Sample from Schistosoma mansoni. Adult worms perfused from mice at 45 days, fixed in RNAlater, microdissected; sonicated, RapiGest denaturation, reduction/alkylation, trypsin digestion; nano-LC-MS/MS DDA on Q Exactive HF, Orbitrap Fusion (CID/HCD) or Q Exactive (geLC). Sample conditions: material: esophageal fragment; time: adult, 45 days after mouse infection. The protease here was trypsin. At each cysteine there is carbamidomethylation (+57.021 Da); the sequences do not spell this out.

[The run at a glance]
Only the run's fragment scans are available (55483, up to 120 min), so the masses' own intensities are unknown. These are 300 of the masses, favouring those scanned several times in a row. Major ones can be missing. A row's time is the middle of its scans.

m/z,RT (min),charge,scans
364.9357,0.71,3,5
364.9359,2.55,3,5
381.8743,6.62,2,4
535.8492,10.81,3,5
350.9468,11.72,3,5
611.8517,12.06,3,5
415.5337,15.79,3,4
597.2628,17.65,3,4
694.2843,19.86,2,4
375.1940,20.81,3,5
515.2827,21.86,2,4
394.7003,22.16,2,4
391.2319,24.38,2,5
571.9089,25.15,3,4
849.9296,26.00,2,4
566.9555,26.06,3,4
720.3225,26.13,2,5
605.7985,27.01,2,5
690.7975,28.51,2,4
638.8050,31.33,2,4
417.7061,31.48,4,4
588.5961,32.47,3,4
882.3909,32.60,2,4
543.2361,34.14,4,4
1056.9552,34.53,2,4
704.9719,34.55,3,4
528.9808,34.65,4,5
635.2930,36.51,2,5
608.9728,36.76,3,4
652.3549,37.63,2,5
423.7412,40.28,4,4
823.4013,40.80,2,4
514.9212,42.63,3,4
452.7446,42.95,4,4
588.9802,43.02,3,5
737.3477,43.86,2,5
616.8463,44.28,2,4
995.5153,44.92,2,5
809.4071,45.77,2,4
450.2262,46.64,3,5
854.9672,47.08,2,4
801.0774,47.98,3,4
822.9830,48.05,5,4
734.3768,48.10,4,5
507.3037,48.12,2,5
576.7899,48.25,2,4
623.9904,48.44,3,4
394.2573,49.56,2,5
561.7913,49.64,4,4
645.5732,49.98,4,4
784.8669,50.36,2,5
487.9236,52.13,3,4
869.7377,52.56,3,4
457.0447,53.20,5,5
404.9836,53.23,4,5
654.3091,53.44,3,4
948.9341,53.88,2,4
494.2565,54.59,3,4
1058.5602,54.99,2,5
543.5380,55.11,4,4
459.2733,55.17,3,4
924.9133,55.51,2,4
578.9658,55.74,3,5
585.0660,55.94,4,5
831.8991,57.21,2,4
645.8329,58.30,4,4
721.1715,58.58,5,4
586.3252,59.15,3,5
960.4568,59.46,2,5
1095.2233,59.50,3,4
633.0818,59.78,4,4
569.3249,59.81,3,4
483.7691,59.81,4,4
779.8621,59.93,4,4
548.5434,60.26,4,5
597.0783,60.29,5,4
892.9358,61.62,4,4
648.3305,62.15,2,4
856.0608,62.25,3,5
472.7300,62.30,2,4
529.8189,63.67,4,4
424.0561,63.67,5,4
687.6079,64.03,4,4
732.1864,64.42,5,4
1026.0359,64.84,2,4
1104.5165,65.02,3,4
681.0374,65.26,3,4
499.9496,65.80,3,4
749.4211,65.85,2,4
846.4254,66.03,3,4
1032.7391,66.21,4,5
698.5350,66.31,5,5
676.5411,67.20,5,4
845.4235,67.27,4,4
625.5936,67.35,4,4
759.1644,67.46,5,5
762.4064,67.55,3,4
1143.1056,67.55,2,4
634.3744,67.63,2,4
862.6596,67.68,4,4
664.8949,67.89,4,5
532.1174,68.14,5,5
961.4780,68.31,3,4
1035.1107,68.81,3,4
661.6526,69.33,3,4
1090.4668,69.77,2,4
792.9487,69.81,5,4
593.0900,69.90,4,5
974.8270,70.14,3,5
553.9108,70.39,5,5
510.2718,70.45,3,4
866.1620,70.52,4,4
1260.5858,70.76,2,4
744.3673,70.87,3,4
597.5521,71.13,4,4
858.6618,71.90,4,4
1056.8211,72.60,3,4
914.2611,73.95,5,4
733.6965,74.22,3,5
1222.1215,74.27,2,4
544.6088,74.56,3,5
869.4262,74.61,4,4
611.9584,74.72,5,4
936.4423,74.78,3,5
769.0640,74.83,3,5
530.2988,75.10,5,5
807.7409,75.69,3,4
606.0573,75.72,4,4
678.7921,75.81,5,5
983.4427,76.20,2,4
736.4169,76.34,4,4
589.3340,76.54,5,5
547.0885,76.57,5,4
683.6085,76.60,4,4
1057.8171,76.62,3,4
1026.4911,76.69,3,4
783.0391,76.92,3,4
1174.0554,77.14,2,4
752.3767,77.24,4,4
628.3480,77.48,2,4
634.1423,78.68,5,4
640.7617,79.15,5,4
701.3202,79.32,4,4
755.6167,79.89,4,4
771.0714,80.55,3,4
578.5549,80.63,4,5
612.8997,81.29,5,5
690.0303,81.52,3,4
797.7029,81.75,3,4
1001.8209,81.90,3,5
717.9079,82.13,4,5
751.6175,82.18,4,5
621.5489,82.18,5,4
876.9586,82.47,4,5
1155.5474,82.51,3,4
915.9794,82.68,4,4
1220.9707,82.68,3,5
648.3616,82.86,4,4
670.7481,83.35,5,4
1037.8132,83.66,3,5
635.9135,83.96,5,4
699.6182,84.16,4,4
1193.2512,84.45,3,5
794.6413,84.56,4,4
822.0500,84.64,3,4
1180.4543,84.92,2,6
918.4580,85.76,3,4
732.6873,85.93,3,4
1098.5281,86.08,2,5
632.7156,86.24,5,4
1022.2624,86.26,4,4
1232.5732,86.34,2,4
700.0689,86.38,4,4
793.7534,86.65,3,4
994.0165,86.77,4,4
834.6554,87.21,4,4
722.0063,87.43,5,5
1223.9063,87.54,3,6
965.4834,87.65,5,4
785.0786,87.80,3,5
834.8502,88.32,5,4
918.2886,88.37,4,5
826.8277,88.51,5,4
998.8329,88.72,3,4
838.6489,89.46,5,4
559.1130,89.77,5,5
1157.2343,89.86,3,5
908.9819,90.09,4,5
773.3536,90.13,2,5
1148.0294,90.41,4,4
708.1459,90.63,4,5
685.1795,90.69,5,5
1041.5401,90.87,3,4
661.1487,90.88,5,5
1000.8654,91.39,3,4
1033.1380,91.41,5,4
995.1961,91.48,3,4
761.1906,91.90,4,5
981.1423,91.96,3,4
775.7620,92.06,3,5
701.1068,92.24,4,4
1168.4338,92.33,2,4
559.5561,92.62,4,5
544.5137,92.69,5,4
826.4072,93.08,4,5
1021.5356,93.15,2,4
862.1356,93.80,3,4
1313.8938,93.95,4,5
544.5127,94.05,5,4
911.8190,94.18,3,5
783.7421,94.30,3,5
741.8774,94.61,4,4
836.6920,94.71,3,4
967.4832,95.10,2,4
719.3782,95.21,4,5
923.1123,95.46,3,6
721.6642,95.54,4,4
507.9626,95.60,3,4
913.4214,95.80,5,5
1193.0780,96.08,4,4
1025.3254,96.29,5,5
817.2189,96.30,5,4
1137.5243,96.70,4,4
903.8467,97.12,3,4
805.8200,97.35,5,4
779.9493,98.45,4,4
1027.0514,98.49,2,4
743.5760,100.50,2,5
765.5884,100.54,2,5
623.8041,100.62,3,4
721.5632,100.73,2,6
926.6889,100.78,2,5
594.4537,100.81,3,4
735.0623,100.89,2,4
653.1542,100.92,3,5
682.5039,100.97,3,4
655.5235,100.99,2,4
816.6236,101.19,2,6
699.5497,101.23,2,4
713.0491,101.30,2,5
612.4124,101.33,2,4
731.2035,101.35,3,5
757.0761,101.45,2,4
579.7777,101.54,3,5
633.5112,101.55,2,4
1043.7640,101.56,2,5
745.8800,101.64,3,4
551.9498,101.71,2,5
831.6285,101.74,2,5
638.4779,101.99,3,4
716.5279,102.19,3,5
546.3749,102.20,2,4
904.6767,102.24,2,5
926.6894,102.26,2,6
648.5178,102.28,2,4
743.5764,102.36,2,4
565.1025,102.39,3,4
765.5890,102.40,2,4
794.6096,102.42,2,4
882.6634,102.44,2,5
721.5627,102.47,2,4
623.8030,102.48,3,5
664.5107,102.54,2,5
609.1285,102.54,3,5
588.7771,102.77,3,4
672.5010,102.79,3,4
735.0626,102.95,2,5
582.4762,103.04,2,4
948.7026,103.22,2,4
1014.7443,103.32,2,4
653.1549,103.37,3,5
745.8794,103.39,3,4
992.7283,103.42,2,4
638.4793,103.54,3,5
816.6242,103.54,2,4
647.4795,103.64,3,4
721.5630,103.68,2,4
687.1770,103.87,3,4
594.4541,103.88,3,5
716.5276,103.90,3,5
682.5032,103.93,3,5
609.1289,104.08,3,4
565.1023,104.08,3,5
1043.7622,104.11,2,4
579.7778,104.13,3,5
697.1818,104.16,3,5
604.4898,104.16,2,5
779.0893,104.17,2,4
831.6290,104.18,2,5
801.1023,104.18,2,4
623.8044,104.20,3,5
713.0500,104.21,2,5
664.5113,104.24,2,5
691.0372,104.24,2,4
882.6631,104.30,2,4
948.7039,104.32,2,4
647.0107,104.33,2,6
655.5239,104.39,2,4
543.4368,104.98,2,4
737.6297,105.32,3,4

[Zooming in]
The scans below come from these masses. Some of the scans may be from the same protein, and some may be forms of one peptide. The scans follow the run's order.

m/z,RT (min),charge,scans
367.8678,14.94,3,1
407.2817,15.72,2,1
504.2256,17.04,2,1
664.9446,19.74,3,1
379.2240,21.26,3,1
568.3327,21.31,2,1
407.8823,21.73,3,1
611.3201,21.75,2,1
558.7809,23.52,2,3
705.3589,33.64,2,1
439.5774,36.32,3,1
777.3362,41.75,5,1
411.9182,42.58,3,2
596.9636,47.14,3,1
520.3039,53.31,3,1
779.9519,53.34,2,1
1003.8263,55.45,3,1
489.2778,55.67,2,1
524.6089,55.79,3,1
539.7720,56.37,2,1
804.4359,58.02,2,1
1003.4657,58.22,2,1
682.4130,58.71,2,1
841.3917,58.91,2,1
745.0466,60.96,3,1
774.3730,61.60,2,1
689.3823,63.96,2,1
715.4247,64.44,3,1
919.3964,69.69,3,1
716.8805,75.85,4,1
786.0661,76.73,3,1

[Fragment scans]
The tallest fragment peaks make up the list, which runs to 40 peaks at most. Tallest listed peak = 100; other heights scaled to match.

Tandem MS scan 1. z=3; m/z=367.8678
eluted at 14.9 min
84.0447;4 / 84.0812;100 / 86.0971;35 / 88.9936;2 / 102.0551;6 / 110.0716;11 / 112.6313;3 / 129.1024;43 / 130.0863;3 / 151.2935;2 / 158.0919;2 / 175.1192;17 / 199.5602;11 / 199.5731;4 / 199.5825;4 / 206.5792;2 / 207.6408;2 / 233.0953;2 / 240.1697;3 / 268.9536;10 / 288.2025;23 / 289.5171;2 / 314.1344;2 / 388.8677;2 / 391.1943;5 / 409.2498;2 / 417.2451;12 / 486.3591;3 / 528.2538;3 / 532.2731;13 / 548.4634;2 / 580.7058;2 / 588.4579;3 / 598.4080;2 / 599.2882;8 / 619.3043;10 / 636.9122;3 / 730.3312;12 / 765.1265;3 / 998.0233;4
Peak identities:
175.1192: y1+
288.2025: y2+
417.2451: y3+
532.2731: y4+
619.3043: y5+
129.1024: b2++
158.0919: y1-NH3+
730.3312: y6-H2O+
240.1697: b2-NH3+
314.1344: internal-PES
84.0447: immonium E-H2O
84.0812: immonium K-NH3
86.0971: immonium L/I
102.0551: immonium E
First choice: KKPESDELR, confident, 99%
From: RRM domain-containing protein (A0A5K4FAQ7)

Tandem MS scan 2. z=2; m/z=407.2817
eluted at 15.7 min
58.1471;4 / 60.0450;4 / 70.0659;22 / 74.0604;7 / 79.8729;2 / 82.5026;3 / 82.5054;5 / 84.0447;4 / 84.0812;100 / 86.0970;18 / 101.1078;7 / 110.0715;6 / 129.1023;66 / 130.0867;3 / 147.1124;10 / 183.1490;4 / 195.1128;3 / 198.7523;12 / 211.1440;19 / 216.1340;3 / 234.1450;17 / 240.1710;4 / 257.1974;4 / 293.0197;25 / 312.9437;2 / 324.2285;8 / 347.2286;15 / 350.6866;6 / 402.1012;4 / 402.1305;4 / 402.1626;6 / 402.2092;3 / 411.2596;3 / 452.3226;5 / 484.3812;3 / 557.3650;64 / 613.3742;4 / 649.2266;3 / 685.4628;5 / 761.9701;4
Peak identities:
147.1124: y1+
234.1450: y2+
347.2286: y3+
557.3650: y5+
685.4628: y6+
257.1974: b2+
129.1023: y1-H2O+
130.0867: y1-NH3+
216.1340: y2-H2O+
240.1710: b2-NH3+
101.1078: a1+
324.2285: internal-PII
411.2596: internal-PIIS
452.3226: internal-KPII
60.0450: immonium S
70.0659: immonium P
84.0812: immonium K-NH3
86.0970: immonium L/I
First choice: KKPIISK, confident, 99%
From: Glucosidase II subunit alpha (G4M039)

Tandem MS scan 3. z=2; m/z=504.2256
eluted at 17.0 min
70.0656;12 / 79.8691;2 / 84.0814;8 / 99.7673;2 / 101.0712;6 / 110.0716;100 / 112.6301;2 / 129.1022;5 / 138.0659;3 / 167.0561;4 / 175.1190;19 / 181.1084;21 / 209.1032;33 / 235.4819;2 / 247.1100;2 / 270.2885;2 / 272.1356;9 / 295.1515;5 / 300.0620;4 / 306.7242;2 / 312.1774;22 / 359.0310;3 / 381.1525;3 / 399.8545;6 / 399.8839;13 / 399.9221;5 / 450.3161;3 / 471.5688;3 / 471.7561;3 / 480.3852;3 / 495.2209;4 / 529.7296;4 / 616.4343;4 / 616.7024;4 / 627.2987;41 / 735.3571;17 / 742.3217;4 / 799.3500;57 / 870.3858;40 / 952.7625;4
Peak identities:
175.1190: y1+
312.1774: y2+
627.2987: y4+
742.3217: y5+
799.3500: y6+
870.3858: y7+
209.1032: b2+
381.1525: b4+
295.1515: y2-NH3+
181.1084: a2+
495.2209: precursor-H2O++
110.0716: immonium H
First choice: HAGDWEHR, confident, 99%
From: Glucosidase II subunit alpha (G4M039)

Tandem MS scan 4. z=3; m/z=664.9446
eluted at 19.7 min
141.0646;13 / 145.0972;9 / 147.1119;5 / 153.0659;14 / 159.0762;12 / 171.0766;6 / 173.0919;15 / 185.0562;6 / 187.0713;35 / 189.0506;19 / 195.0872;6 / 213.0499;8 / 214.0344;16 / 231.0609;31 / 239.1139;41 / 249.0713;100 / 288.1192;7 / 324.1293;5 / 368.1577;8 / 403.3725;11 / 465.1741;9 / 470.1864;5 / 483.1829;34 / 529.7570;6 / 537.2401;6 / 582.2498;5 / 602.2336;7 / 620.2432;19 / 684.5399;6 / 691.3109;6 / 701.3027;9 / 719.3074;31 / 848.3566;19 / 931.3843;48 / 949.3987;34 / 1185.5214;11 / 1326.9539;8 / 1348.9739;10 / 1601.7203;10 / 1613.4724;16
Peak identities:
249.0713: y2+
239.1139: b2+
368.1577: b3+
483.1829: b4+
620.2432: b5+
719.3074: b6+
848.3566: b7+
949.3987: b8+
1185.5214: b10+
231.0609: y2-H2O+
465.1741: b4-H2O+
602.2336: b5-H2O+
701.3027: b6-H2O+
931.3843: b8-H2O+
691.3109: a6+
145.0972: internal-TA-CO
159.0762: internal-AD-CO
173.0919: internal-TA
187.0713: internal-AD
288.1192: internal-TAD
First choice: HTEDHVETHVENGSTADD, confident, 99%
From: Acidic leucine-rich nuclear phosphoprotein 32-related protein (SMV0119, Q86QS6)

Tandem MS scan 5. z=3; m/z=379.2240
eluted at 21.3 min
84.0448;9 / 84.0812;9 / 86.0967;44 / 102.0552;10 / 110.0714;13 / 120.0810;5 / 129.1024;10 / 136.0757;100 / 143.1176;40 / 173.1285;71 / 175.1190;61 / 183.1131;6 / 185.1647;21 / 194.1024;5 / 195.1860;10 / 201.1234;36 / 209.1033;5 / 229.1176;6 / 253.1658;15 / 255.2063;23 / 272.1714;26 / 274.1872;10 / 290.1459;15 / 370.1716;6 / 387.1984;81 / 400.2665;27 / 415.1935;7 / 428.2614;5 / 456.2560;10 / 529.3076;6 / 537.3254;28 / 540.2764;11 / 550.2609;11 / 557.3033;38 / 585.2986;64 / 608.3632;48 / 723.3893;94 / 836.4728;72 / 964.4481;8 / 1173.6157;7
Peak identities:
175.1190: y1+
272.1714: y2+
400.2665: y3+
537.3254: y4+
608.3632: y5+
723.3893: y6+
836.4728: y7+
201.1234: b2+
183.1131: b2-H2O+
173.1285: a2+
209.1033: internal-AH
229.1176: internal-ID
84.0812: immonium K-NH3
86.0967: immonium L/I
110.0714: immonium H
First choice: VTVIDAHKPR, confident, 99%
From: Glucosidase II subunit alpha (G4M039)

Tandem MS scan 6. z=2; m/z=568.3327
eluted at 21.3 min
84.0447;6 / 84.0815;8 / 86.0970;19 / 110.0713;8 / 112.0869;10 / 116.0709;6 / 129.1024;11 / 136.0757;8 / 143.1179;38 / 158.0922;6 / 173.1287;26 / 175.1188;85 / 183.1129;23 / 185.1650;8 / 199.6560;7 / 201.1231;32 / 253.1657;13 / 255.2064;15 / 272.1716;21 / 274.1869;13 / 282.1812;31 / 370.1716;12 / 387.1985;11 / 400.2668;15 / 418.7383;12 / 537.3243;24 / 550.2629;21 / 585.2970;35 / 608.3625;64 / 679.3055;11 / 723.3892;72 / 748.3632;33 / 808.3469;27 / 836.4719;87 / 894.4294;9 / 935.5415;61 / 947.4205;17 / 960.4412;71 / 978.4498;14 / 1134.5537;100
Same neutral mass as scan 5, in a different charge state and at about the same time. The peaks in common include that scan's b2+, y1+, y2+, y3+, y4+, y5+, y6+ and y7+.
Peak identities:
175.1188: y1+
272.1716: y2+
400.2668: y3+
537.3243: y4+
608.3625: y5+
723.3892: y6+
836.4719: y7+
418.7383: y7++
935.5415: y8+
201.1231: b2+
158.0922: y1-NH3+
183.1129: b2-H2O+
282.1812: b3-H2O+
173.1287: a2+
84.0815: immonium K-NH3
86.0970: immonium L/I
110.0713: immonium H
112.0869: immonium R-NH3
First choice: VTVIDAHKPR, confident, 99%
From: Glucosidase II subunit alpha (G4M039)

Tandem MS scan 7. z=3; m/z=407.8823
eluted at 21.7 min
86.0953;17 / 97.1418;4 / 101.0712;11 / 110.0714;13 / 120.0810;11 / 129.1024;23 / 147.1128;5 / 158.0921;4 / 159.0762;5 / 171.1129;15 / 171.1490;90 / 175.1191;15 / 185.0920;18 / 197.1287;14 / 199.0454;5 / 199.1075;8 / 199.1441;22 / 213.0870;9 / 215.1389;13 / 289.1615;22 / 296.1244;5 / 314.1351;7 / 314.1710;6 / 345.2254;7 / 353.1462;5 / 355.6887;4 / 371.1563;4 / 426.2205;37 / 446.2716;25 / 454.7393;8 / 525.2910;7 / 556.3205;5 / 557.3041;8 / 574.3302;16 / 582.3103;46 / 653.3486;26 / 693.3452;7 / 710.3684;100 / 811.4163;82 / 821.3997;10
Peak identities:
175.1191: y1+
289.1615: y3+
426.2205: y4+
525.2910: y5+
582.3103: y6+
653.3486: y7+
710.3684: y8+
355.6887: y8++
811.4163: y9+
454.7393: y10++
199.1441: b2+
314.1710: b3+
158.0921: y1-NH3+
693.3452: y8-NH3+
171.1490: a2+
159.0762: internal-TG
171.1129: internal-PT-CO
185.0920: internal-DP-CO
199.1075: internal-PT
213.0870: internal-DP
296.1244: internal-DPT-H2O
314.1351: internal-DPT
371.1563: internal-DPTG
110.0714: immonium H
First choice: VVDPTGAGVHGGR, confident, 99%
From: Glucosidase II subunit alpha (G4M039)

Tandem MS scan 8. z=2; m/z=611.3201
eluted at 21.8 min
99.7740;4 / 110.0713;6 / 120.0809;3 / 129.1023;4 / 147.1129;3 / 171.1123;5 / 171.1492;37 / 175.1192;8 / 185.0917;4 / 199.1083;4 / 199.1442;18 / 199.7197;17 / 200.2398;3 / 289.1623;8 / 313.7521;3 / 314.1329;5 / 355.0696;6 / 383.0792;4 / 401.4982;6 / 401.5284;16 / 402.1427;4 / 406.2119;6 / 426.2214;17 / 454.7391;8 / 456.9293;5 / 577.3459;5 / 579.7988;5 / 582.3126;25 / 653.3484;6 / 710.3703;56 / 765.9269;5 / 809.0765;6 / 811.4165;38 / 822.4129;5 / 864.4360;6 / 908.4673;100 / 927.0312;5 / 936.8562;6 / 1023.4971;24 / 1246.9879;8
Same neutral mass as scan 7, at another charge and at about the same time. Shared peaks include that scan's y1+, y3+, y4+, y6+, y7+, y8+, y9+ and y10++.
Peak identities:
175.1192: y1+
289.1623: y3+
426.2214: y4+
582.3126: y6+
653.3484: y7+
710.3703: y8+
811.4165: y9+
406.2119: y9++
908.4673: y10+
454.7391: y10++
1023.4971: y11+
199.1442: b2+
171.1492: a2+
171.1123: internal-PT-CO
199.1083: internal-PT
314.1329: internal-DPT
110.0713: immonium H
First choice: VVDPTGAGVHGGR, confident, 99%
From: Glucosidase II subunit alpha (G4M039)

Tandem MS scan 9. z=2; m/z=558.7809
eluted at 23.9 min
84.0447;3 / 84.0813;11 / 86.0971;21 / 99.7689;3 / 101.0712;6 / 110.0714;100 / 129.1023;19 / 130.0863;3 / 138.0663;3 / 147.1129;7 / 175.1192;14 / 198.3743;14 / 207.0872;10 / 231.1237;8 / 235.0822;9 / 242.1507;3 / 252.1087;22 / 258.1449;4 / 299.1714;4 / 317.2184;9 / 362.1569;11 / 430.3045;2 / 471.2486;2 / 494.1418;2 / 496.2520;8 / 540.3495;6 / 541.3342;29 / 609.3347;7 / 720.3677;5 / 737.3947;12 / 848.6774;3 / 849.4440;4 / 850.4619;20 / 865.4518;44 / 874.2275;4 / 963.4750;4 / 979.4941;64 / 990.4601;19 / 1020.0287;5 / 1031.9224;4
Peak identities:
175.1192: y1+
496.2520: y4+
609.3347: y5+
737.3947: y6+
865.4518: y7+
979.4941: y8+
252.1087: b2+
720.3677: y6-NH3+
235.0822: b2-NH3+
362.1569: b3-H2O+
242.1507: internal-QL
84.0447: immonium Q-NH3
86.0971: immonium L/I
101.0712: immonium Q
110.0714: immonium H
First choice: HNQQLSSFR, confident, 99%
From: Protein kinase domain-containing protein (A0A5K4F6K2)

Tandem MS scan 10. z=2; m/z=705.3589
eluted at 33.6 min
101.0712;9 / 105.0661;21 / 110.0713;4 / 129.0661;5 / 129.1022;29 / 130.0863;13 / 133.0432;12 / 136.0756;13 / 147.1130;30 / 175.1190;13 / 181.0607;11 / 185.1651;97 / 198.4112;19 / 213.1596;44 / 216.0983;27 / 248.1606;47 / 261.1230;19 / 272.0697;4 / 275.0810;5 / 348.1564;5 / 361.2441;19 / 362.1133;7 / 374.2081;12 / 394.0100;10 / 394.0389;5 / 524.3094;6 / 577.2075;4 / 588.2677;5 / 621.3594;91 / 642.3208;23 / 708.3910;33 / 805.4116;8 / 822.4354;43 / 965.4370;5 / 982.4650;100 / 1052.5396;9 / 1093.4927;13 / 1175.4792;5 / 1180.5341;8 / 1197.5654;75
Peak identities:
147.1130: y1+
248.1606: y2+
361.2441: y3+
524.3094: y4+
621.3594: y5+
708.3910: y6+
822.4354: y7+
982.4650: y8+
1197.5654: y10+
213.1596: b2+
129.1022: y1-H2O+
130.0863: y1-NH3+
805.4116: y7-NH3+
965.4370: y8-NH3+
1093.4927: y9-NH3+
1180.5341: y10-NH3+
185.1651: a2+
216.0983: internal-SQ
261.1230: internal-PY
275.0810: internal-CN
348.1564: internal-SPY
362.1133: internal-CNS
374.2081: internal-PYI
101.0712: immonium Q
133.0432: immonium C(cam)
136.0756: immonium Y
First choice: VLSQCNSPYITK, confident, 99%
From: non-specific serine/threonine protein kinase (G4VR95)

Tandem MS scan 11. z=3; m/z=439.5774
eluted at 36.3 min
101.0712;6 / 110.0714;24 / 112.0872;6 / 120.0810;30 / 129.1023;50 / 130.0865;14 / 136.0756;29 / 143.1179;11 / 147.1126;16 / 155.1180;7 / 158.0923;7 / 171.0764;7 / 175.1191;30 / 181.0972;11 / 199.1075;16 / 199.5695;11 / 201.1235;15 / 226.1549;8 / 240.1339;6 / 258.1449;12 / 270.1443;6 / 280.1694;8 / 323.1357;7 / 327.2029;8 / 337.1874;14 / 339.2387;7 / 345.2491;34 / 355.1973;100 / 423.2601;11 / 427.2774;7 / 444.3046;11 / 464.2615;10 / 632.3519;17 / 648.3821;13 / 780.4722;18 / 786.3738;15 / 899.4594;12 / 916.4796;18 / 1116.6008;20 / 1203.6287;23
Peak identities:
175.1191: y1+
444.3046: y3+
280.1694: y4++
916.4796: y7+
1116.6008: y9+
1203.6287: y10+
201.1235: b2+
158.0923: y1-NH3+
427.2774: y3-NH3+
786.3738: y6-NH3+
899.4594: y7-NH3+
112.0872: immonium R-NH3
First choice: LSTVIEDDRLR, confident, 99%
From: RRM domain-containing protein (A0A5K4FAQ7)

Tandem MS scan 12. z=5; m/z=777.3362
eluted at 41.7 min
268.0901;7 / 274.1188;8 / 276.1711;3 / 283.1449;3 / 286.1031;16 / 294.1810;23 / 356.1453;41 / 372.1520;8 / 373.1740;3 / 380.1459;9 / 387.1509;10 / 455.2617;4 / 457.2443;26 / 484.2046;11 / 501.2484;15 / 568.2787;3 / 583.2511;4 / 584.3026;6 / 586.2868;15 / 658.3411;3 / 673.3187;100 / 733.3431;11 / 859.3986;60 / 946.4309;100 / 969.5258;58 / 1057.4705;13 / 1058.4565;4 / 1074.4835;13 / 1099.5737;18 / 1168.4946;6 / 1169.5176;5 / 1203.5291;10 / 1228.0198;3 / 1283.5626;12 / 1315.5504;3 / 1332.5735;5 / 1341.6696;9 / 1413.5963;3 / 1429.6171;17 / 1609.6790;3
Peak identities:
294.1810: y2+
457.2443: y3+
586.2868: y4+
673.3187: y5+
859.3986: y6+
946.4309: y7+
1074.4835: y8+
1203.5291: y9+
1332.5735: y10+
1429.6171: y11+
276.1711: y2-H2O+
568.2787: y4-H2O+
1057.4705: y8-NH3+
1315.5504: y10-NH3+
286.1031: b3-H2O+
387.1509: b4-H2O+
274.1188: internal-SW
356.1453: internal-PEE
373.1740: internal-EDK
380.1459: internal-SEY
484.2046: internal-PEEQ
First choice: DSTTDEDKENEKQDHVGTEHSAPEEQSWSEYFK, probable, 90%
From: Glucosidase II subunit alpha (G4M039)

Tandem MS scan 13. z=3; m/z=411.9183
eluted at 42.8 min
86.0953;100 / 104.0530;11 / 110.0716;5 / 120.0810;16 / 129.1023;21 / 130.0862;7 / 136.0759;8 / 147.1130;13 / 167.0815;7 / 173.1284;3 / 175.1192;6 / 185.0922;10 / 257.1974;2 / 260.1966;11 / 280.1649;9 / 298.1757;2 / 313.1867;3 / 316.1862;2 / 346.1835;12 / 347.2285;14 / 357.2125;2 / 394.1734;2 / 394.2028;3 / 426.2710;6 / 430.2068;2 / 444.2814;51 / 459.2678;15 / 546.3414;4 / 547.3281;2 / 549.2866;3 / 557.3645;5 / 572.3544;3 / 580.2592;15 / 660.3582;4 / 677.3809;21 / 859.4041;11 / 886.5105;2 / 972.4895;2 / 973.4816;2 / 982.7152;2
Peak identities:
147.1130: y1+
260.1966: y2+
347.2285: y3+
444.2814: y4+
557.3645: y5+
257.1974: b2+
129.1023: b2++
546.3414: b5+
677.3809: b6+
130.0862: y1-NH3+
426.2710: y4-H2O+
660.3582: b6-NH3+
167.0815: internal-PS-H2O
185.0922: internal-PS
280.1649: internal-IPS-H2O
298.1757: internal-IPS
86.0953: immonium L/I
104.0530: immonium M
120.0810: immonium F
First choice: KKAFAMIPSLK, confident, 99%
From: Acidic leucine-rich nuclear phosphoprotein 32-related protein (SMV0119, Q86QS6)

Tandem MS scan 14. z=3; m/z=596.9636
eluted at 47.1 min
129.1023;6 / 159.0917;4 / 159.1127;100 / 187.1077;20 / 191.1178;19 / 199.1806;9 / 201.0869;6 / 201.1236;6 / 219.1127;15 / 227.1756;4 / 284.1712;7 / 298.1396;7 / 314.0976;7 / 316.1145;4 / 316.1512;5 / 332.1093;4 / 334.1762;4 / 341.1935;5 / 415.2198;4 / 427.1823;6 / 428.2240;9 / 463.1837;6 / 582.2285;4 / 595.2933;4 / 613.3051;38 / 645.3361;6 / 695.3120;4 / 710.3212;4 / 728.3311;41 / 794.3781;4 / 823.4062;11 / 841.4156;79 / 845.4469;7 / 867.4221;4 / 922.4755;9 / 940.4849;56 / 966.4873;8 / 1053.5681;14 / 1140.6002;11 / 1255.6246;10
Peak identities:
284.1712: y2+
341.1935: y3+
428.2240: y4+
613.3051: y6+
728.3311: y7+
841.4156: y8+
940.4849: y9+
1053.5681: y10+
1140.6002: y11+
1255.6246: y12+
187.1077: b2+
334.1762: b3+
129.1023: y1-H2O+
595.2933: y6-H2O+
710.3212: y7-H2O+
823.4062: y8-H2O+
922.4755: y9-H2O+
159.1127: a2+
191.1178: internal-FA-CO
201.0869: internal-AE
201.1236: internal-SL
219.1127: internal-FA
298.1396: internal-DSL-H2O
314.0976: internal-EDS-H2O
316.1145: internal-AED
316.1512: internal-DSL
332.1093: internal-EDS
415.2198: internal-DSLV
463.1837: internal-FAED
First choice: SVFAEDSLVLDGQSGHK, confident, 99%
From: Glucosidase II subunit alpha (G4M039)

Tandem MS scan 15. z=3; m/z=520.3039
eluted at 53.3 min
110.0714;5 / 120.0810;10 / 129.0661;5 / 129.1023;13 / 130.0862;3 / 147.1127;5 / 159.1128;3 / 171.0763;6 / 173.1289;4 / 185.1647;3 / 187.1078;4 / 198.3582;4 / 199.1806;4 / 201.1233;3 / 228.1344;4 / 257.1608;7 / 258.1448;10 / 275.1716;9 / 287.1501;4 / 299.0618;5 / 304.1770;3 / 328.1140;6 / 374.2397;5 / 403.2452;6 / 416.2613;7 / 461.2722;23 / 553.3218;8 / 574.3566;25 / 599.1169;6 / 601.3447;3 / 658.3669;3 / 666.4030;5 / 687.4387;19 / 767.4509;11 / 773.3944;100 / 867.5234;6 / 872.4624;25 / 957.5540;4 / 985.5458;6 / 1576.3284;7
Peak identities:
147.1127: y1+
275.1716: y2+
374.2397: y3+
461.2722: y4+
574.3566: y5+
687.4387: y6+
304.1770: b2+
403.2452: b3+
601.3447: b5+
658.3669: b6+
773.3944: b7+
872.4624: b8+
985.5458: b9+
129.1023: y1-H2O+
130.0862: y1-NH3+
257.1608: y2-H2O+
258.1448: y2-NH3+
287.1501: b2-NH3+
957.5540: a9+
159.1128: internal-SV-CO
173.1289: internal-LS-CO
187.1078: internal-SV
201.1233: internal-LS
228.1344: internal-VQ
120.0810: immonium F
First choice: FRVPTGDVLLSVQK, confident, 99%
From: Glucosidase II subunit alpha (G4M039)

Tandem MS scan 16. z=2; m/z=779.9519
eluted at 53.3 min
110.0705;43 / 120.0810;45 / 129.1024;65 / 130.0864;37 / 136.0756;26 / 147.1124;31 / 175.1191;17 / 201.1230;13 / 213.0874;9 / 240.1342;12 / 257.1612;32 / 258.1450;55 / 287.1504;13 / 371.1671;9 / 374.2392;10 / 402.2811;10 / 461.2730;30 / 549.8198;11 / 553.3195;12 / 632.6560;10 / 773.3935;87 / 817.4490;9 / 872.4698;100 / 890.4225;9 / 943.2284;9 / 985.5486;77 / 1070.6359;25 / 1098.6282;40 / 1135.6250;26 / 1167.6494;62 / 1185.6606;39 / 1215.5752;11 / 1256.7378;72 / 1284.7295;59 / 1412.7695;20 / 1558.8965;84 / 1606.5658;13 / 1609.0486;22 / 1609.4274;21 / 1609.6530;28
The same neutral mass as scan 15, in a different charge state and at about the same time. Recurring here: scan 15's b7+, b8+, b9+, y1+, y3+ and y4+.
Peak identities:
147.1124: y1+
374.2392: y3+
461.2730: y4+
773.3935: b7+
872.4698: b8+
985.5486: b9+
1098.6282: b10+
549.8198: b10++
1185.6606: b11+
1284.7295: b12+
129.1024: y1-H2O+
130.0864: y1-NH3+
257.1612: y2-H2O+
258.1450: y2-NH3+
287.1504: b2-NH3+
1167.6494: b11-H2O+
1070.6359: a10+
1256.7378: a12+
1558.8965: precursor+
201.1230: internal-LS
120.0810: immonium F
First choice: FRVPTGDVLLSVQK, confident, 99%
From: Glucosidase II subunit alpha (G4M039)

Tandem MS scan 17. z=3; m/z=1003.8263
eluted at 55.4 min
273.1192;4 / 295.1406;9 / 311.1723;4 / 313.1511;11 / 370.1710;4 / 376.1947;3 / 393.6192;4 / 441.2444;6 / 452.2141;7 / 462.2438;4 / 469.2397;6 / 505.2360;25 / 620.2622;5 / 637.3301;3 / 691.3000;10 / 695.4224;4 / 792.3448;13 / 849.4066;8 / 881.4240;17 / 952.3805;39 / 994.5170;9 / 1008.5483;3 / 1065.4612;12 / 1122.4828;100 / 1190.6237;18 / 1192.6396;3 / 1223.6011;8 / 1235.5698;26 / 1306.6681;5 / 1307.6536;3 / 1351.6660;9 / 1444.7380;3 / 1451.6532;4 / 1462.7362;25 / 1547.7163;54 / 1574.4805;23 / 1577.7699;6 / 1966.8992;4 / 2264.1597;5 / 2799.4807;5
Peak identities:
376.1947: y3+
505.2360: y4+
620.2622: y5+
691.3000: y6+
792.3448: y7+
952.3805: y8+
1065.4612: y9+
1122.4828: y10+
1235.5698: y11+
1547.7163: y14+
1966.8992: y18+
273.1192: b3+
370.1710: b4+
469.2397: b5+
1462.7362: b15+
452.2141: b5-NH3+
1444.7380: b15-H2O+
441.2444: a5+
295.1406: internal-QPS-H2O
311.1723: internal-NPV
313.1511: internal-QPS
First choice: ASNPVIGGPLHSGFQPSQIGLCTADENSR, confident, 99%
From: non-specific serine/threonine protein kinase (G4VR95)

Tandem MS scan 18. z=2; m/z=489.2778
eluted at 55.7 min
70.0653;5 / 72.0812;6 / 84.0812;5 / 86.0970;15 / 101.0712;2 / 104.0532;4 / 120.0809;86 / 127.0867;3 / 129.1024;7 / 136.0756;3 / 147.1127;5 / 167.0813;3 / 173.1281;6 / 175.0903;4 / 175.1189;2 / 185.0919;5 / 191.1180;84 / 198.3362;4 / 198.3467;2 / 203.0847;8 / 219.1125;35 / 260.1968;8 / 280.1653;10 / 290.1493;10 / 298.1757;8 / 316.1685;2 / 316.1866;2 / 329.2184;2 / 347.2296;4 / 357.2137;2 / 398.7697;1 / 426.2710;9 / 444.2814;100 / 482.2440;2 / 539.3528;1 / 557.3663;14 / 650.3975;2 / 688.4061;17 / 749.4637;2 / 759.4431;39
Compared with scan 13, the neutral mass is about 256.19 Da lighter. Shared peaks include that scan's y1+, y2+, y3+, y4+ and y5+. Shifted by that mass: that scan's b5+ to 290.1493 (b3+ here).
Peak identities:
147.1127: y1+
260.1968: y2+
347.2296: y3+
444.2814: y4+
557.3663: y5+
688.4061: y6+
759.4431: y7+
219.1125: b2+
290.1493: b3+
129.1024: y1-H2O+
329.2184: y3-H2O+
426.2710: y4-H2O+
539.3528: y5-H2O+
191.1180: a2+
167.0813: internal-PS-H2O
175.0903: internal-AM-CO
185.0919: internal-PS
203.0847: internal-AM
280.1653: internal-IPS-H2O
298.1757: internal-IPS
316.1685: internal-AMI
70.0653: immonium P
84.0812: immonium K-NH3
86.0970: immonium L/I
104.0532: immonium M
120.0809: immonium F
First choice: AFAMIPSLK, confident, 99%
From: Acidic leucine-rich nuclear phosphoprotein 32-related protein (SMV0119, Q86QS6)

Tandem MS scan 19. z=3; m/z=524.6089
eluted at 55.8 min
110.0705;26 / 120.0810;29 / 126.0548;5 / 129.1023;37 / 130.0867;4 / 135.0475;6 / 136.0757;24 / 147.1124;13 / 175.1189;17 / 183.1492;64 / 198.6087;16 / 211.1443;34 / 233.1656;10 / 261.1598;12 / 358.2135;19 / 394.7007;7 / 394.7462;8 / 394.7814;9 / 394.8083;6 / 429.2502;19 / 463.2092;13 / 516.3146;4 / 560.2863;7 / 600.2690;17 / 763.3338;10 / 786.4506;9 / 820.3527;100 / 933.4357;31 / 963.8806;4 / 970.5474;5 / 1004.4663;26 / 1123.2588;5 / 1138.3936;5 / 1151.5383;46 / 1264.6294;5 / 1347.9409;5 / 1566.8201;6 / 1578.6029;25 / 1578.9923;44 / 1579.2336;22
Peak identities:
175.1189: y1+
463.2092: y3+
600.2690: y4+
763.3338: y5+
820.3527: y6+
933.4357: y7+
1004.4663: y8+
1151.5383: y9+
1264.6294: y10+
211.1443: b2+
183.1492: a2+
233.1656: internal-LF-CO
261.1598: internal-LF
358.2135: internal-PLF
429.2502: internal-PLFA
110.0705: immonium H
120.0810: immonium F
136.0757: immonium Y
First choice: LPPLFAIGYHQCR, confident, 99%
From: Glucosidase II subunit alpha (G4M039)

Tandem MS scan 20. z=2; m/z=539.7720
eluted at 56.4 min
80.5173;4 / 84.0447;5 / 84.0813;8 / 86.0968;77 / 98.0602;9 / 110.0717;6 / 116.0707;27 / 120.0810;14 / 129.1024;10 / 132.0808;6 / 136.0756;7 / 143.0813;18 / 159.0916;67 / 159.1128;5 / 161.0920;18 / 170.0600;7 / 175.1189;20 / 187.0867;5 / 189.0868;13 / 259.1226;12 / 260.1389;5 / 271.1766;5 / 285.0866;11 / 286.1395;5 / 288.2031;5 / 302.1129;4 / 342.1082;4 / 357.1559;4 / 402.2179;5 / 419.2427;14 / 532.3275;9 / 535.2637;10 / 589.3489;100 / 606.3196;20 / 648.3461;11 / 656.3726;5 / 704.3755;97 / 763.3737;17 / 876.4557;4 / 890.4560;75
Peak identities:
175.1189: y1+
288.2031: y2+
419.2427: y3+
532.3275: y4+
589.3489: y5+
704.3755: y6+
890.4560: y7+
189.0868: b2+
271.1766: y2-NH3+
402.2179: y3-NH3+
357.1559: b3-H2O+
161.0920: a2+
286.1395: internal-DGL
302.1129: internal-WD
86.0968: immonium L/I
159.0916: immonium W
First choice: STWDGLMLR, confident, 99%
From: Glucosidase II subunit alpha (G4M039)

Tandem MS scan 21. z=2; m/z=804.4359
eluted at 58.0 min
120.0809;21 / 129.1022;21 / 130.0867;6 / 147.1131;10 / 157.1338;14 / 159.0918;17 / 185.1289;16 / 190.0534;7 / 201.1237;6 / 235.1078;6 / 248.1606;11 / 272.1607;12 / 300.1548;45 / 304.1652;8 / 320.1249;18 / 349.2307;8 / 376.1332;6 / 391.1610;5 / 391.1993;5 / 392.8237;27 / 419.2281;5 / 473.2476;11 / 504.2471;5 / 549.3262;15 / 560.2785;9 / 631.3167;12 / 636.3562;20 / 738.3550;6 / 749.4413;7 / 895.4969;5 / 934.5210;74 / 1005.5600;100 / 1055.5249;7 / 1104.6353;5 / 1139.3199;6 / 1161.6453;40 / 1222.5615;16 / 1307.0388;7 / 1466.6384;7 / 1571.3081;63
Peak identities:
147.1131: y1+
248.1606: y2+
549.3262: y5+
636.3562: y6+
749.4413: y7+
934.5210: y9+
1005.5600: y10+
1104.6353: y11+
1161.6453: y12+
185.1289: b2+
300.1548: b3+
504.2471: b5+
129.1022: y1-H2O+
130.0867: y1-NH3+
157.1338: a2+
272.1607: a3+
201.1237: internal-LS
304.1652: internal-FGV
320.1249: internal-DFG
391.1610: internal-ADFG
120.0809: immonium F
First choice: LADFGVAGQLSSTITK, confident, 99%
From: non-specific serine/threonine protein kinase (G4VR95)

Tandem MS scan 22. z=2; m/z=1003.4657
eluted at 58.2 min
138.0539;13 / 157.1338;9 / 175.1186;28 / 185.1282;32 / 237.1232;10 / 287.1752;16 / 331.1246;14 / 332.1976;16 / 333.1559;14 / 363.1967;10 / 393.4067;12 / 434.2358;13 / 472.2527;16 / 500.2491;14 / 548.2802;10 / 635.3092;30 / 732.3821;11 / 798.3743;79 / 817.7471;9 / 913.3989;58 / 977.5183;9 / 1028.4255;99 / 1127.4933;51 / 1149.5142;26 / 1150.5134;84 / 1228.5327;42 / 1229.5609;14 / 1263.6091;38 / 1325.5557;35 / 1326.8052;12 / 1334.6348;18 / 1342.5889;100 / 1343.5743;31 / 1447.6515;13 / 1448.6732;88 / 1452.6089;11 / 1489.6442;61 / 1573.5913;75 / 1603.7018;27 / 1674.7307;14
Peak identities:
175.1186: y1+
363.1967: y3+
434.2358: y4+
548.2802: y5+
635.3092: y6+
798.3743: y7+
913.3989: y8+
1028.4255: y9+
1127.4933: y10+
1228.5327: y11+
1342.5889: y12+
1489.6442: y13+
1603.7018: y14+
1674.7307: y15+
185.1282: b2+
332.1976: b3+
1325.5557: y12-NH3+
500.2491: b5-NH3+
157.1338: a2+
333.1559: internal-FAN
First choice: LAFANFNTVDDYSNATSR, confident, 99%
From: RRM domain-containing protein (A0A5K4FAQ7)

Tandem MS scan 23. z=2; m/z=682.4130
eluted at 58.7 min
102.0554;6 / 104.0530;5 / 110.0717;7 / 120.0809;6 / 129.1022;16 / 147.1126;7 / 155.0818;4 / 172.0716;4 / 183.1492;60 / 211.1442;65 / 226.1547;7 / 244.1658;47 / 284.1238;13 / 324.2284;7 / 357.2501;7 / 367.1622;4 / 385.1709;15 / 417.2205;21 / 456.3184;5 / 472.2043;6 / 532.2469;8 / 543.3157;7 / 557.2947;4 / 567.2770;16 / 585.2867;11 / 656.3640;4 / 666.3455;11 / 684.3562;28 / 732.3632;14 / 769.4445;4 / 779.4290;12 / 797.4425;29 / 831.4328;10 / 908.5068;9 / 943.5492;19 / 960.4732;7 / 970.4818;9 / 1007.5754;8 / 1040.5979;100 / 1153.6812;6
Peak identities:
147.1126: y1+
244.1658: y2+
357.2501: y3+
456.3184: y4+
943.5492: y9+
1040.5979: y10+
1153.6812: y11+
211.1442: b2+
324.2284: b3+
908.5068: b9+
1007.5754: b10+
129.1022: y1-H2O+
226.1547: y2-H2O+
183.1492: a2+
155.0818: internal-PG
284.1238: internal-PGE
385.1709: internal-PGET
472.2043: internal-PGETS
585.2867: internal-PGETSI
102.0554: immonium E
First choice: LPLPGETSIVLPK, confident, 99%
From: Glucosidase II subunit alpha (G4M039)
Probable co-eluting peptide: KLEQDINELEVSLDGANR (3+, m/z 681.68): y4+ 417.2205, y5+ 532.2469, y7+ 732.3632, y8+ 831.4328, y9+ 960.4732, b8+ 970.4818

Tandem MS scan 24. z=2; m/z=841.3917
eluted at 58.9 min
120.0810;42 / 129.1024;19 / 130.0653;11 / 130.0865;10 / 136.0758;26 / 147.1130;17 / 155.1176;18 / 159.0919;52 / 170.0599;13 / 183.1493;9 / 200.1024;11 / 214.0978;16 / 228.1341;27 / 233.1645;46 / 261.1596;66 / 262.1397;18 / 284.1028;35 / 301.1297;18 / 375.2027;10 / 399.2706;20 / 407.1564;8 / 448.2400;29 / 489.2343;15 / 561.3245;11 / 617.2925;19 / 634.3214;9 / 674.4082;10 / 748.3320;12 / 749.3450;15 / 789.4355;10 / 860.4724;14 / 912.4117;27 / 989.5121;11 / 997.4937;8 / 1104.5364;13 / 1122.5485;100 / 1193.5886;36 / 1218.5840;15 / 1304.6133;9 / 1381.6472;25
Peak identities:
147.1130: y1+
262.1397: y2+
448.2400: y4+
561.3245: y5+
674.4082: y6+
789.4355: y7+
860.4724: y8+
989.5121: y9+
1104.5364: y10+
1218.5840: y11+
1381.6472: y12+
301.1297: b2+
129.1024: y1-H2O+
130.0865: y1-NH3+
284.1028: b2-NH3+
136.0758: immonium Y
159.0919: immonium W
First choice: WNYNDEADLLSVDK, confident, 99%
From: Glucosidase II subunit alpha (G4M039)
Probable co-eluting peptide: IFVQAPIYDQMVEK (2+, m/z 840.93): b2+ 261.1596, y5+ 634.3214, y6+ 749.3450, y7+ 912.4117, y9+ 1122.5485, y10+ 1193.5886

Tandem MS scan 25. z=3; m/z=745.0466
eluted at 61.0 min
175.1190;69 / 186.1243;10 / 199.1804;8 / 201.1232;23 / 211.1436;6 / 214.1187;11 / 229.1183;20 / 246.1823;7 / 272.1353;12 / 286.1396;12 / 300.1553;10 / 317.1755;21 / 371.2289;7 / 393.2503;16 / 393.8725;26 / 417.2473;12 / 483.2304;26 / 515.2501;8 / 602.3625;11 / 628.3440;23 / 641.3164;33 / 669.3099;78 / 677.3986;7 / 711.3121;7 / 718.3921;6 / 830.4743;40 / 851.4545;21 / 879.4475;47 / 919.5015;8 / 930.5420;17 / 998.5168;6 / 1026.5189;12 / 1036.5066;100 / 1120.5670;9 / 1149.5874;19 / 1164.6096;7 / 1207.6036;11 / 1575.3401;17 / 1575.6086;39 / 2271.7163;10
Peak identities:
246.1823: y2+
393.2503: y3+
677.3986: y6+
919.5015: y8+
1120.5670: y10+
1207.6036: y11+
272.1353: b2+
483.2304: b4+
669.3099: b5+
879.4475: b7+
1026.5189: b8+
641.3164: a5+
851.4545: a7+
998.5168: a8+
417.2473: internal-GIFV
First choice: RDPNWPLFSNSQNNGIFVK, confident, 99%
From: Glucosidase II subunit alpha (G4M039)

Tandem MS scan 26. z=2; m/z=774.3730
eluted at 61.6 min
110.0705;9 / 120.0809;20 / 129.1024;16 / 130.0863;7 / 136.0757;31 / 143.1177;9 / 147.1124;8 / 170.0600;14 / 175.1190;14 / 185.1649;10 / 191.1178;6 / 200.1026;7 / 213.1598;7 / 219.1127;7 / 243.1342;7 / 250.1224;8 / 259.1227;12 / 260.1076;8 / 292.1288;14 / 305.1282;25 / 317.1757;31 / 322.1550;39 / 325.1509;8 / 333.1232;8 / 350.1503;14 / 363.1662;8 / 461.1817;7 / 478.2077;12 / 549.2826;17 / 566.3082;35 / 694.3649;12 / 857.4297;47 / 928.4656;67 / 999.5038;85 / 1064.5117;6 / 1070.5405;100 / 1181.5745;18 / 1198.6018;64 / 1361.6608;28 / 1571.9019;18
Peak identities:
175.1190: y1+
566.3082: y4+
694.3649: y5+
857.4297: y6+
928.4656: y7+
999.5038: y8+
1070.5405: y9+
1198.6018: y10+
1361.6608: y11+
350.1503: b2+
478.2077: b3+
549.2826: y4-NH3+
1181.5745: y10-NH3+
461.1817: b3-NH3+
322.1550: a2+
200.1026: internal-QA
292.1288: internal-YQ
363.1662: internal-YQA
120.0809: immonium F
136.0757: immonium Y
First choice: WYQAAAYQPFFR, confident, 99%
From: Glucosidase II subunit alpha (G4M039)

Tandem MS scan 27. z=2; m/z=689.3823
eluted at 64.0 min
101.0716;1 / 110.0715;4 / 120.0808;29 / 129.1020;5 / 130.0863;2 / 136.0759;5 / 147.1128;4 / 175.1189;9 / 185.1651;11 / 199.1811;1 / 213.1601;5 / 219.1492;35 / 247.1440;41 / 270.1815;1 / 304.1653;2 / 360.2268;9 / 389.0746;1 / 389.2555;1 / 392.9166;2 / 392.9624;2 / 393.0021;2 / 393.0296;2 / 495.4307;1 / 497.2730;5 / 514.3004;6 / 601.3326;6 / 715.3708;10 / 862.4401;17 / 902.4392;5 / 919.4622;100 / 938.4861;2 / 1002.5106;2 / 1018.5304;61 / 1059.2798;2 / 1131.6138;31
Peak identities:
175.1189: y1+
514.3004: y4+
601.3326: y5+
715.3708: y6+
862.4401: y7+
919.4622: y8+
1018.5304: y9+
1131.6138: y10+
247.1440: b2+
360.2268: b3+
497.2730: y4-NH3+
902.4392: y8-NH3+
219.1492: a2+
185.1651: internal-VI-CO
213.1601: internal-VI
270.1815: internal-IVG
304.1653: internal-VGF
120.0808: immonium F
First choice: FVIVGFNSPLER, confident, 99%
From: Glucosidase II subunit alpha (G4M039)

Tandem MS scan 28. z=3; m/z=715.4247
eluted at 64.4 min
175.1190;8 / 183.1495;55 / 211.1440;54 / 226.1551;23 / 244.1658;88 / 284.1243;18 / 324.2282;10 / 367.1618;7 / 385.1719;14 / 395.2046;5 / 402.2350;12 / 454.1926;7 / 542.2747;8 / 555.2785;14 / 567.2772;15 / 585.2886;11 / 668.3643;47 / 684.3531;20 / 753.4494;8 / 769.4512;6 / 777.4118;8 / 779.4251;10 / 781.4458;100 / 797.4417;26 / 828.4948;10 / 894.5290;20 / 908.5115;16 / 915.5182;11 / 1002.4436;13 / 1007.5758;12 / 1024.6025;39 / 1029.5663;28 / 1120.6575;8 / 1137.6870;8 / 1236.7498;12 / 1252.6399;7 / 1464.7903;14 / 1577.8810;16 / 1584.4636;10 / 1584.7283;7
Compared with scan 23, the neutral mass is about 780.44 Da heavier. Shared peaks include scan 23's b2+, b3+, b9+, b10+ and y2+. Shifted by that mass: that scan's y3+ to 1137.6870 (y10+ here), y4+ to 1236.7498 (y11+ here).
Peak identities:
244.1658: y2+
1024.6025: y9+
1137.6870: y10+
1236.7498: y11+
211.1440: b2+
324.2282: b3+
908.5115: b9+
1007.5758: b10+
1120.6575: b11+
226.1551: y2-H2O+
781.4458: y7-H2O+
777.4118: b8-H2O+
779.4251: b15-H2O++
183.1495: a2+
284.1243: internal-PGE
385.1719: internal-PGET
555.2785: internal-PKDDV
585.2886: internal-PGETSI
668.3643: internal-PKDDVL
First choice: LPLPGETSIVLPKDDVLIPK, probable, 90%
From: Glucosidase II subunit alpha (G4M039)

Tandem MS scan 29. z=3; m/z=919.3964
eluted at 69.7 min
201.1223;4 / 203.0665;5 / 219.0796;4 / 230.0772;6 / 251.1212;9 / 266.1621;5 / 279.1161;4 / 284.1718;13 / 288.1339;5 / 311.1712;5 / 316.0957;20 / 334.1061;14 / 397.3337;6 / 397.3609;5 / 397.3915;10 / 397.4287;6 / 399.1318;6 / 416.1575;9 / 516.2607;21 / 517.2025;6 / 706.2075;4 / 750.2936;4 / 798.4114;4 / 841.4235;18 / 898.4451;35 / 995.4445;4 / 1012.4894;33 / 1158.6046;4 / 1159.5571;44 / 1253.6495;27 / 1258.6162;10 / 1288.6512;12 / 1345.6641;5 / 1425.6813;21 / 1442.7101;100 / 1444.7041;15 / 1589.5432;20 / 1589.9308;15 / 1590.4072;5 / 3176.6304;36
Peak identities:
284.1718: y2+
516.2607: y4+
841.4235: y7+
898.4451: y8+
1012.4894: y9+
1159.5571: y10+
1258.6162: y11+
1345.6641: y12+
1442.7101: y13+
203.0665: b2+
334.1061: b3+
266.1621: y2-H2O+
1425.6813: y13-NH3+
316.0957: b3-H2O+
750.2936: b6-H2O+
201.1223: internal-VT
219.0796: internal-SM
230.0772: internal-ND
251.1212: internal-MF-CO
279.1161: internal-MF
288.1339: internal-TW
416.1575: internal-WND
517.2025: internal-TWND
First choice: DSMFTWNDMGEPSVFNGPEVTMHK, probable, 90%
From: Glucosidase II subunit alpha (G4M039)

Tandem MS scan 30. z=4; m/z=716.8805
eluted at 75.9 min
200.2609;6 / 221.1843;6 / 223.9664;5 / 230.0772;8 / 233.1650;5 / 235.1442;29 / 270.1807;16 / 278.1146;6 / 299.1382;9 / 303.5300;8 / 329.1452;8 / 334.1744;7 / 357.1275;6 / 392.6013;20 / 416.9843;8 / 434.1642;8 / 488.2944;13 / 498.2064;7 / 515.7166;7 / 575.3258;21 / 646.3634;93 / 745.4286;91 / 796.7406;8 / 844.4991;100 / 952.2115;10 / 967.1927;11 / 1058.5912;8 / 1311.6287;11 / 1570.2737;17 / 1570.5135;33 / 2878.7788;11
Peak identities:
488.2944: y4+
575.3258: y5+
646.3634: y6+
745.4286: y7+
844.4991: y8+
1058.5912: y10+
270.1807: b3+
230.0772: internal-ND
278.1146: internal-YN
329.1452: internal-NDV
First choice: AVVYYNPFHIDFLLNDVVVASANKR, probable, 90%
From: Glucosidase II subunit alpha (G4M039)

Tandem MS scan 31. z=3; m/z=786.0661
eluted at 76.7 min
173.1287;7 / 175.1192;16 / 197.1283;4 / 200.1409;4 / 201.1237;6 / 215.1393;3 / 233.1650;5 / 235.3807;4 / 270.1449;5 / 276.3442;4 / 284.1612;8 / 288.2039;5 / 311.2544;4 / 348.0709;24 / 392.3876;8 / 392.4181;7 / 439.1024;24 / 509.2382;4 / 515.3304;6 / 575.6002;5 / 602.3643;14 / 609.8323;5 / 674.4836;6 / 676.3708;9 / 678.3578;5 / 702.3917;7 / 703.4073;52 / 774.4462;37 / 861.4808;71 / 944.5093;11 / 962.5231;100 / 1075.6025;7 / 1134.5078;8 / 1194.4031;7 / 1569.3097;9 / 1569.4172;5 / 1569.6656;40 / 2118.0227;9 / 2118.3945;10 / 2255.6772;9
Peak identities:
175.1192: y1+
288.2039: y2+
515.3304: y4+
602.3643: y5+
703.4073: y6+
774.4462: y7+
861.4808: y8+
962.5231: y9+
1075.6025: y10+
201.1237: b2+
1134.5078: b11+
944.5093: y9-H2O+
284.1612: b3-H2O+
173.1287: a2+
197.1283: internal-IT-H2O
215.1393: internal-IT
First choice: LSTVDSSTEVDFITSATSNILR, confident, 99%
From: Protein kinase domain-containing protein (A0A5K4F6K2)

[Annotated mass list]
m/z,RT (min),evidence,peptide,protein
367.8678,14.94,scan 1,KKPESDELR,RRM domain-containing protein (A0A5K4FAQ7)
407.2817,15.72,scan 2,KKPIISK,Glucosidase II subunit alpha (G4M039)
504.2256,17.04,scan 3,HAGDWEHR,Glucosidase II subunit alpha (G4M039)
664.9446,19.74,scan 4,HTEDHVETHVENGSTADD,SMV0119
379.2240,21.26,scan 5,VTVIDAHKPR,Glucosidase II subunit alpha (G4M039)
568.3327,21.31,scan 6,VTVIDAHKPR,Glucosidase II subunit alpha (G4M039)
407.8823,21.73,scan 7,VVDPTGAGVHGGR,Glucosidase II subunit alpha (G4M039)
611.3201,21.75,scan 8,VVDPTGAGVHGGR,Glucosidase II subunit alpha (G4M039)
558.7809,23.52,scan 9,HNQQLSSFR,Protein kinase domain-containing protein (A0A5K4F6K2)
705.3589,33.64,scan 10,VLSQCNSPYITK,non-specific serine/threonine protein kinase (G4VR95)
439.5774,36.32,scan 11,LSTVIEDDRLR,RRM domain-containing protein (A0A5K4FAQ7)
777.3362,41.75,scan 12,DSTTDEDKENEKQDHVGTEHSAPEEQSWSEYFK,Glucosidase II subunit alpha (G4M039)
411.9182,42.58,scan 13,KKAFAMIPSLK,SMV0119
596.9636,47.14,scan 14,SVFAEDSLVLDGQSGHK,Glucosidase II subunit alpha (G4M039)
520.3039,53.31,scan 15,FRVPTGDVLLSVQK,Glucosidase II subunit alpha (G4M039)
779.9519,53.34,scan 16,FRVPTGDVLLSVQK,Glucosidase II subunit alpha (G4M039)
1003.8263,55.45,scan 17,ASNPVIGGPLHSGFQPSQIGLCTADENSR,non-specific serine/threonine protein kinase (G4VR95)
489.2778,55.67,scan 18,AFAMIPSLK,SMV0119
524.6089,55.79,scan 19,LPPLFAIGYHQCR,Glucosidase II subunit alpha (G4M039)
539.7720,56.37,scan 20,STWDGLMLR,Glucosidase II subunit alpha (G4M039)
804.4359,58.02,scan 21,LADFGVAGQLSSTITK,non-specific serine/threonine protein kinase (G4VR95)
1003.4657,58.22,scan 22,LAFANFNTVDDYSNATSR,RRM domain-containing protein (A0A5K4FAQ7)
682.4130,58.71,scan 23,LPLPGETSIVLPK,Glucosidase II subunit alpha (G4M039)
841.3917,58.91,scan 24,WNYNDEADLLSVDK,Glucosidase II subunit alpha (G4M039)
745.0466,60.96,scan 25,RDPNWPLFSNSQNNGIFVK,Glucosidase II subunit alpha (G4M039)
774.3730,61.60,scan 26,WYQAAAYQPFFR,Glucosidase II subunit alpha (G4M039)
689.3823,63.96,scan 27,FVIVGFNSPLER,Glucosidase II subunit alpha (G4M039)
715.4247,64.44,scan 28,LPLPGETSIVLPKDDVLIPK,Glucosidase II subunit alpha (G4M039)
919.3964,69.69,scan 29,DSMFTWNDMGEPSVFNGPEVTMHK,Glucosidase II subunit alpha (G4M039)
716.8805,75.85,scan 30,AVVYYNPFHIDFLLNDVVVASANKR,Glucosidase II subunit alpha (G4M039)
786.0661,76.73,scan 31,LSTVDSSTEVDFITSATSNILR,Protein kinase domain-containing protein (A0A5K4F6K2)

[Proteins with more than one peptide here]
- Scans 1, 11 and 22: 3 peptides of RRM domain-containing protein (A0A5K4FAQ7). These scans cover residues 158-175, 200-208 and 306-316 of its 473 residues.
- Scans 2, 3, 5, 6, 7, 8, 12, 14, 15, 16, 19, 20, 23, 24, 25, 26, 27, 28, 29 and 30: 17 peptides of Glucosidase II subunit alpha (G4M039). These scans cover residues 101-114, 119-160, 170-176, 214-246, 401-427, 486-504, 547-570, 574-581, 594-602, 675-686, 878-890, 896-915 and 919-940 of its 991 residues.
- Scans 4, 13 and 18: 3 peptides of Acidic leucine-rich nuclear phosphoprotein 32-related protein (SMV0119, Q86QS6). These scans cover residues 130-140 and 258-275 of its 275 residues.
- Scans 9 and 31: 2 peptides of Protein kinase domain-containing protein (A0A5K4F6K2). These scans cover residues 118-126 and 210-231 of its 778 residues.
- Scans 10, 17 and 21: 3 peptides of non-specific serine/threonine protein kinase (G4VR95). These scans cover residues 68-79, 155-170 and 419-447 of its 621 residues.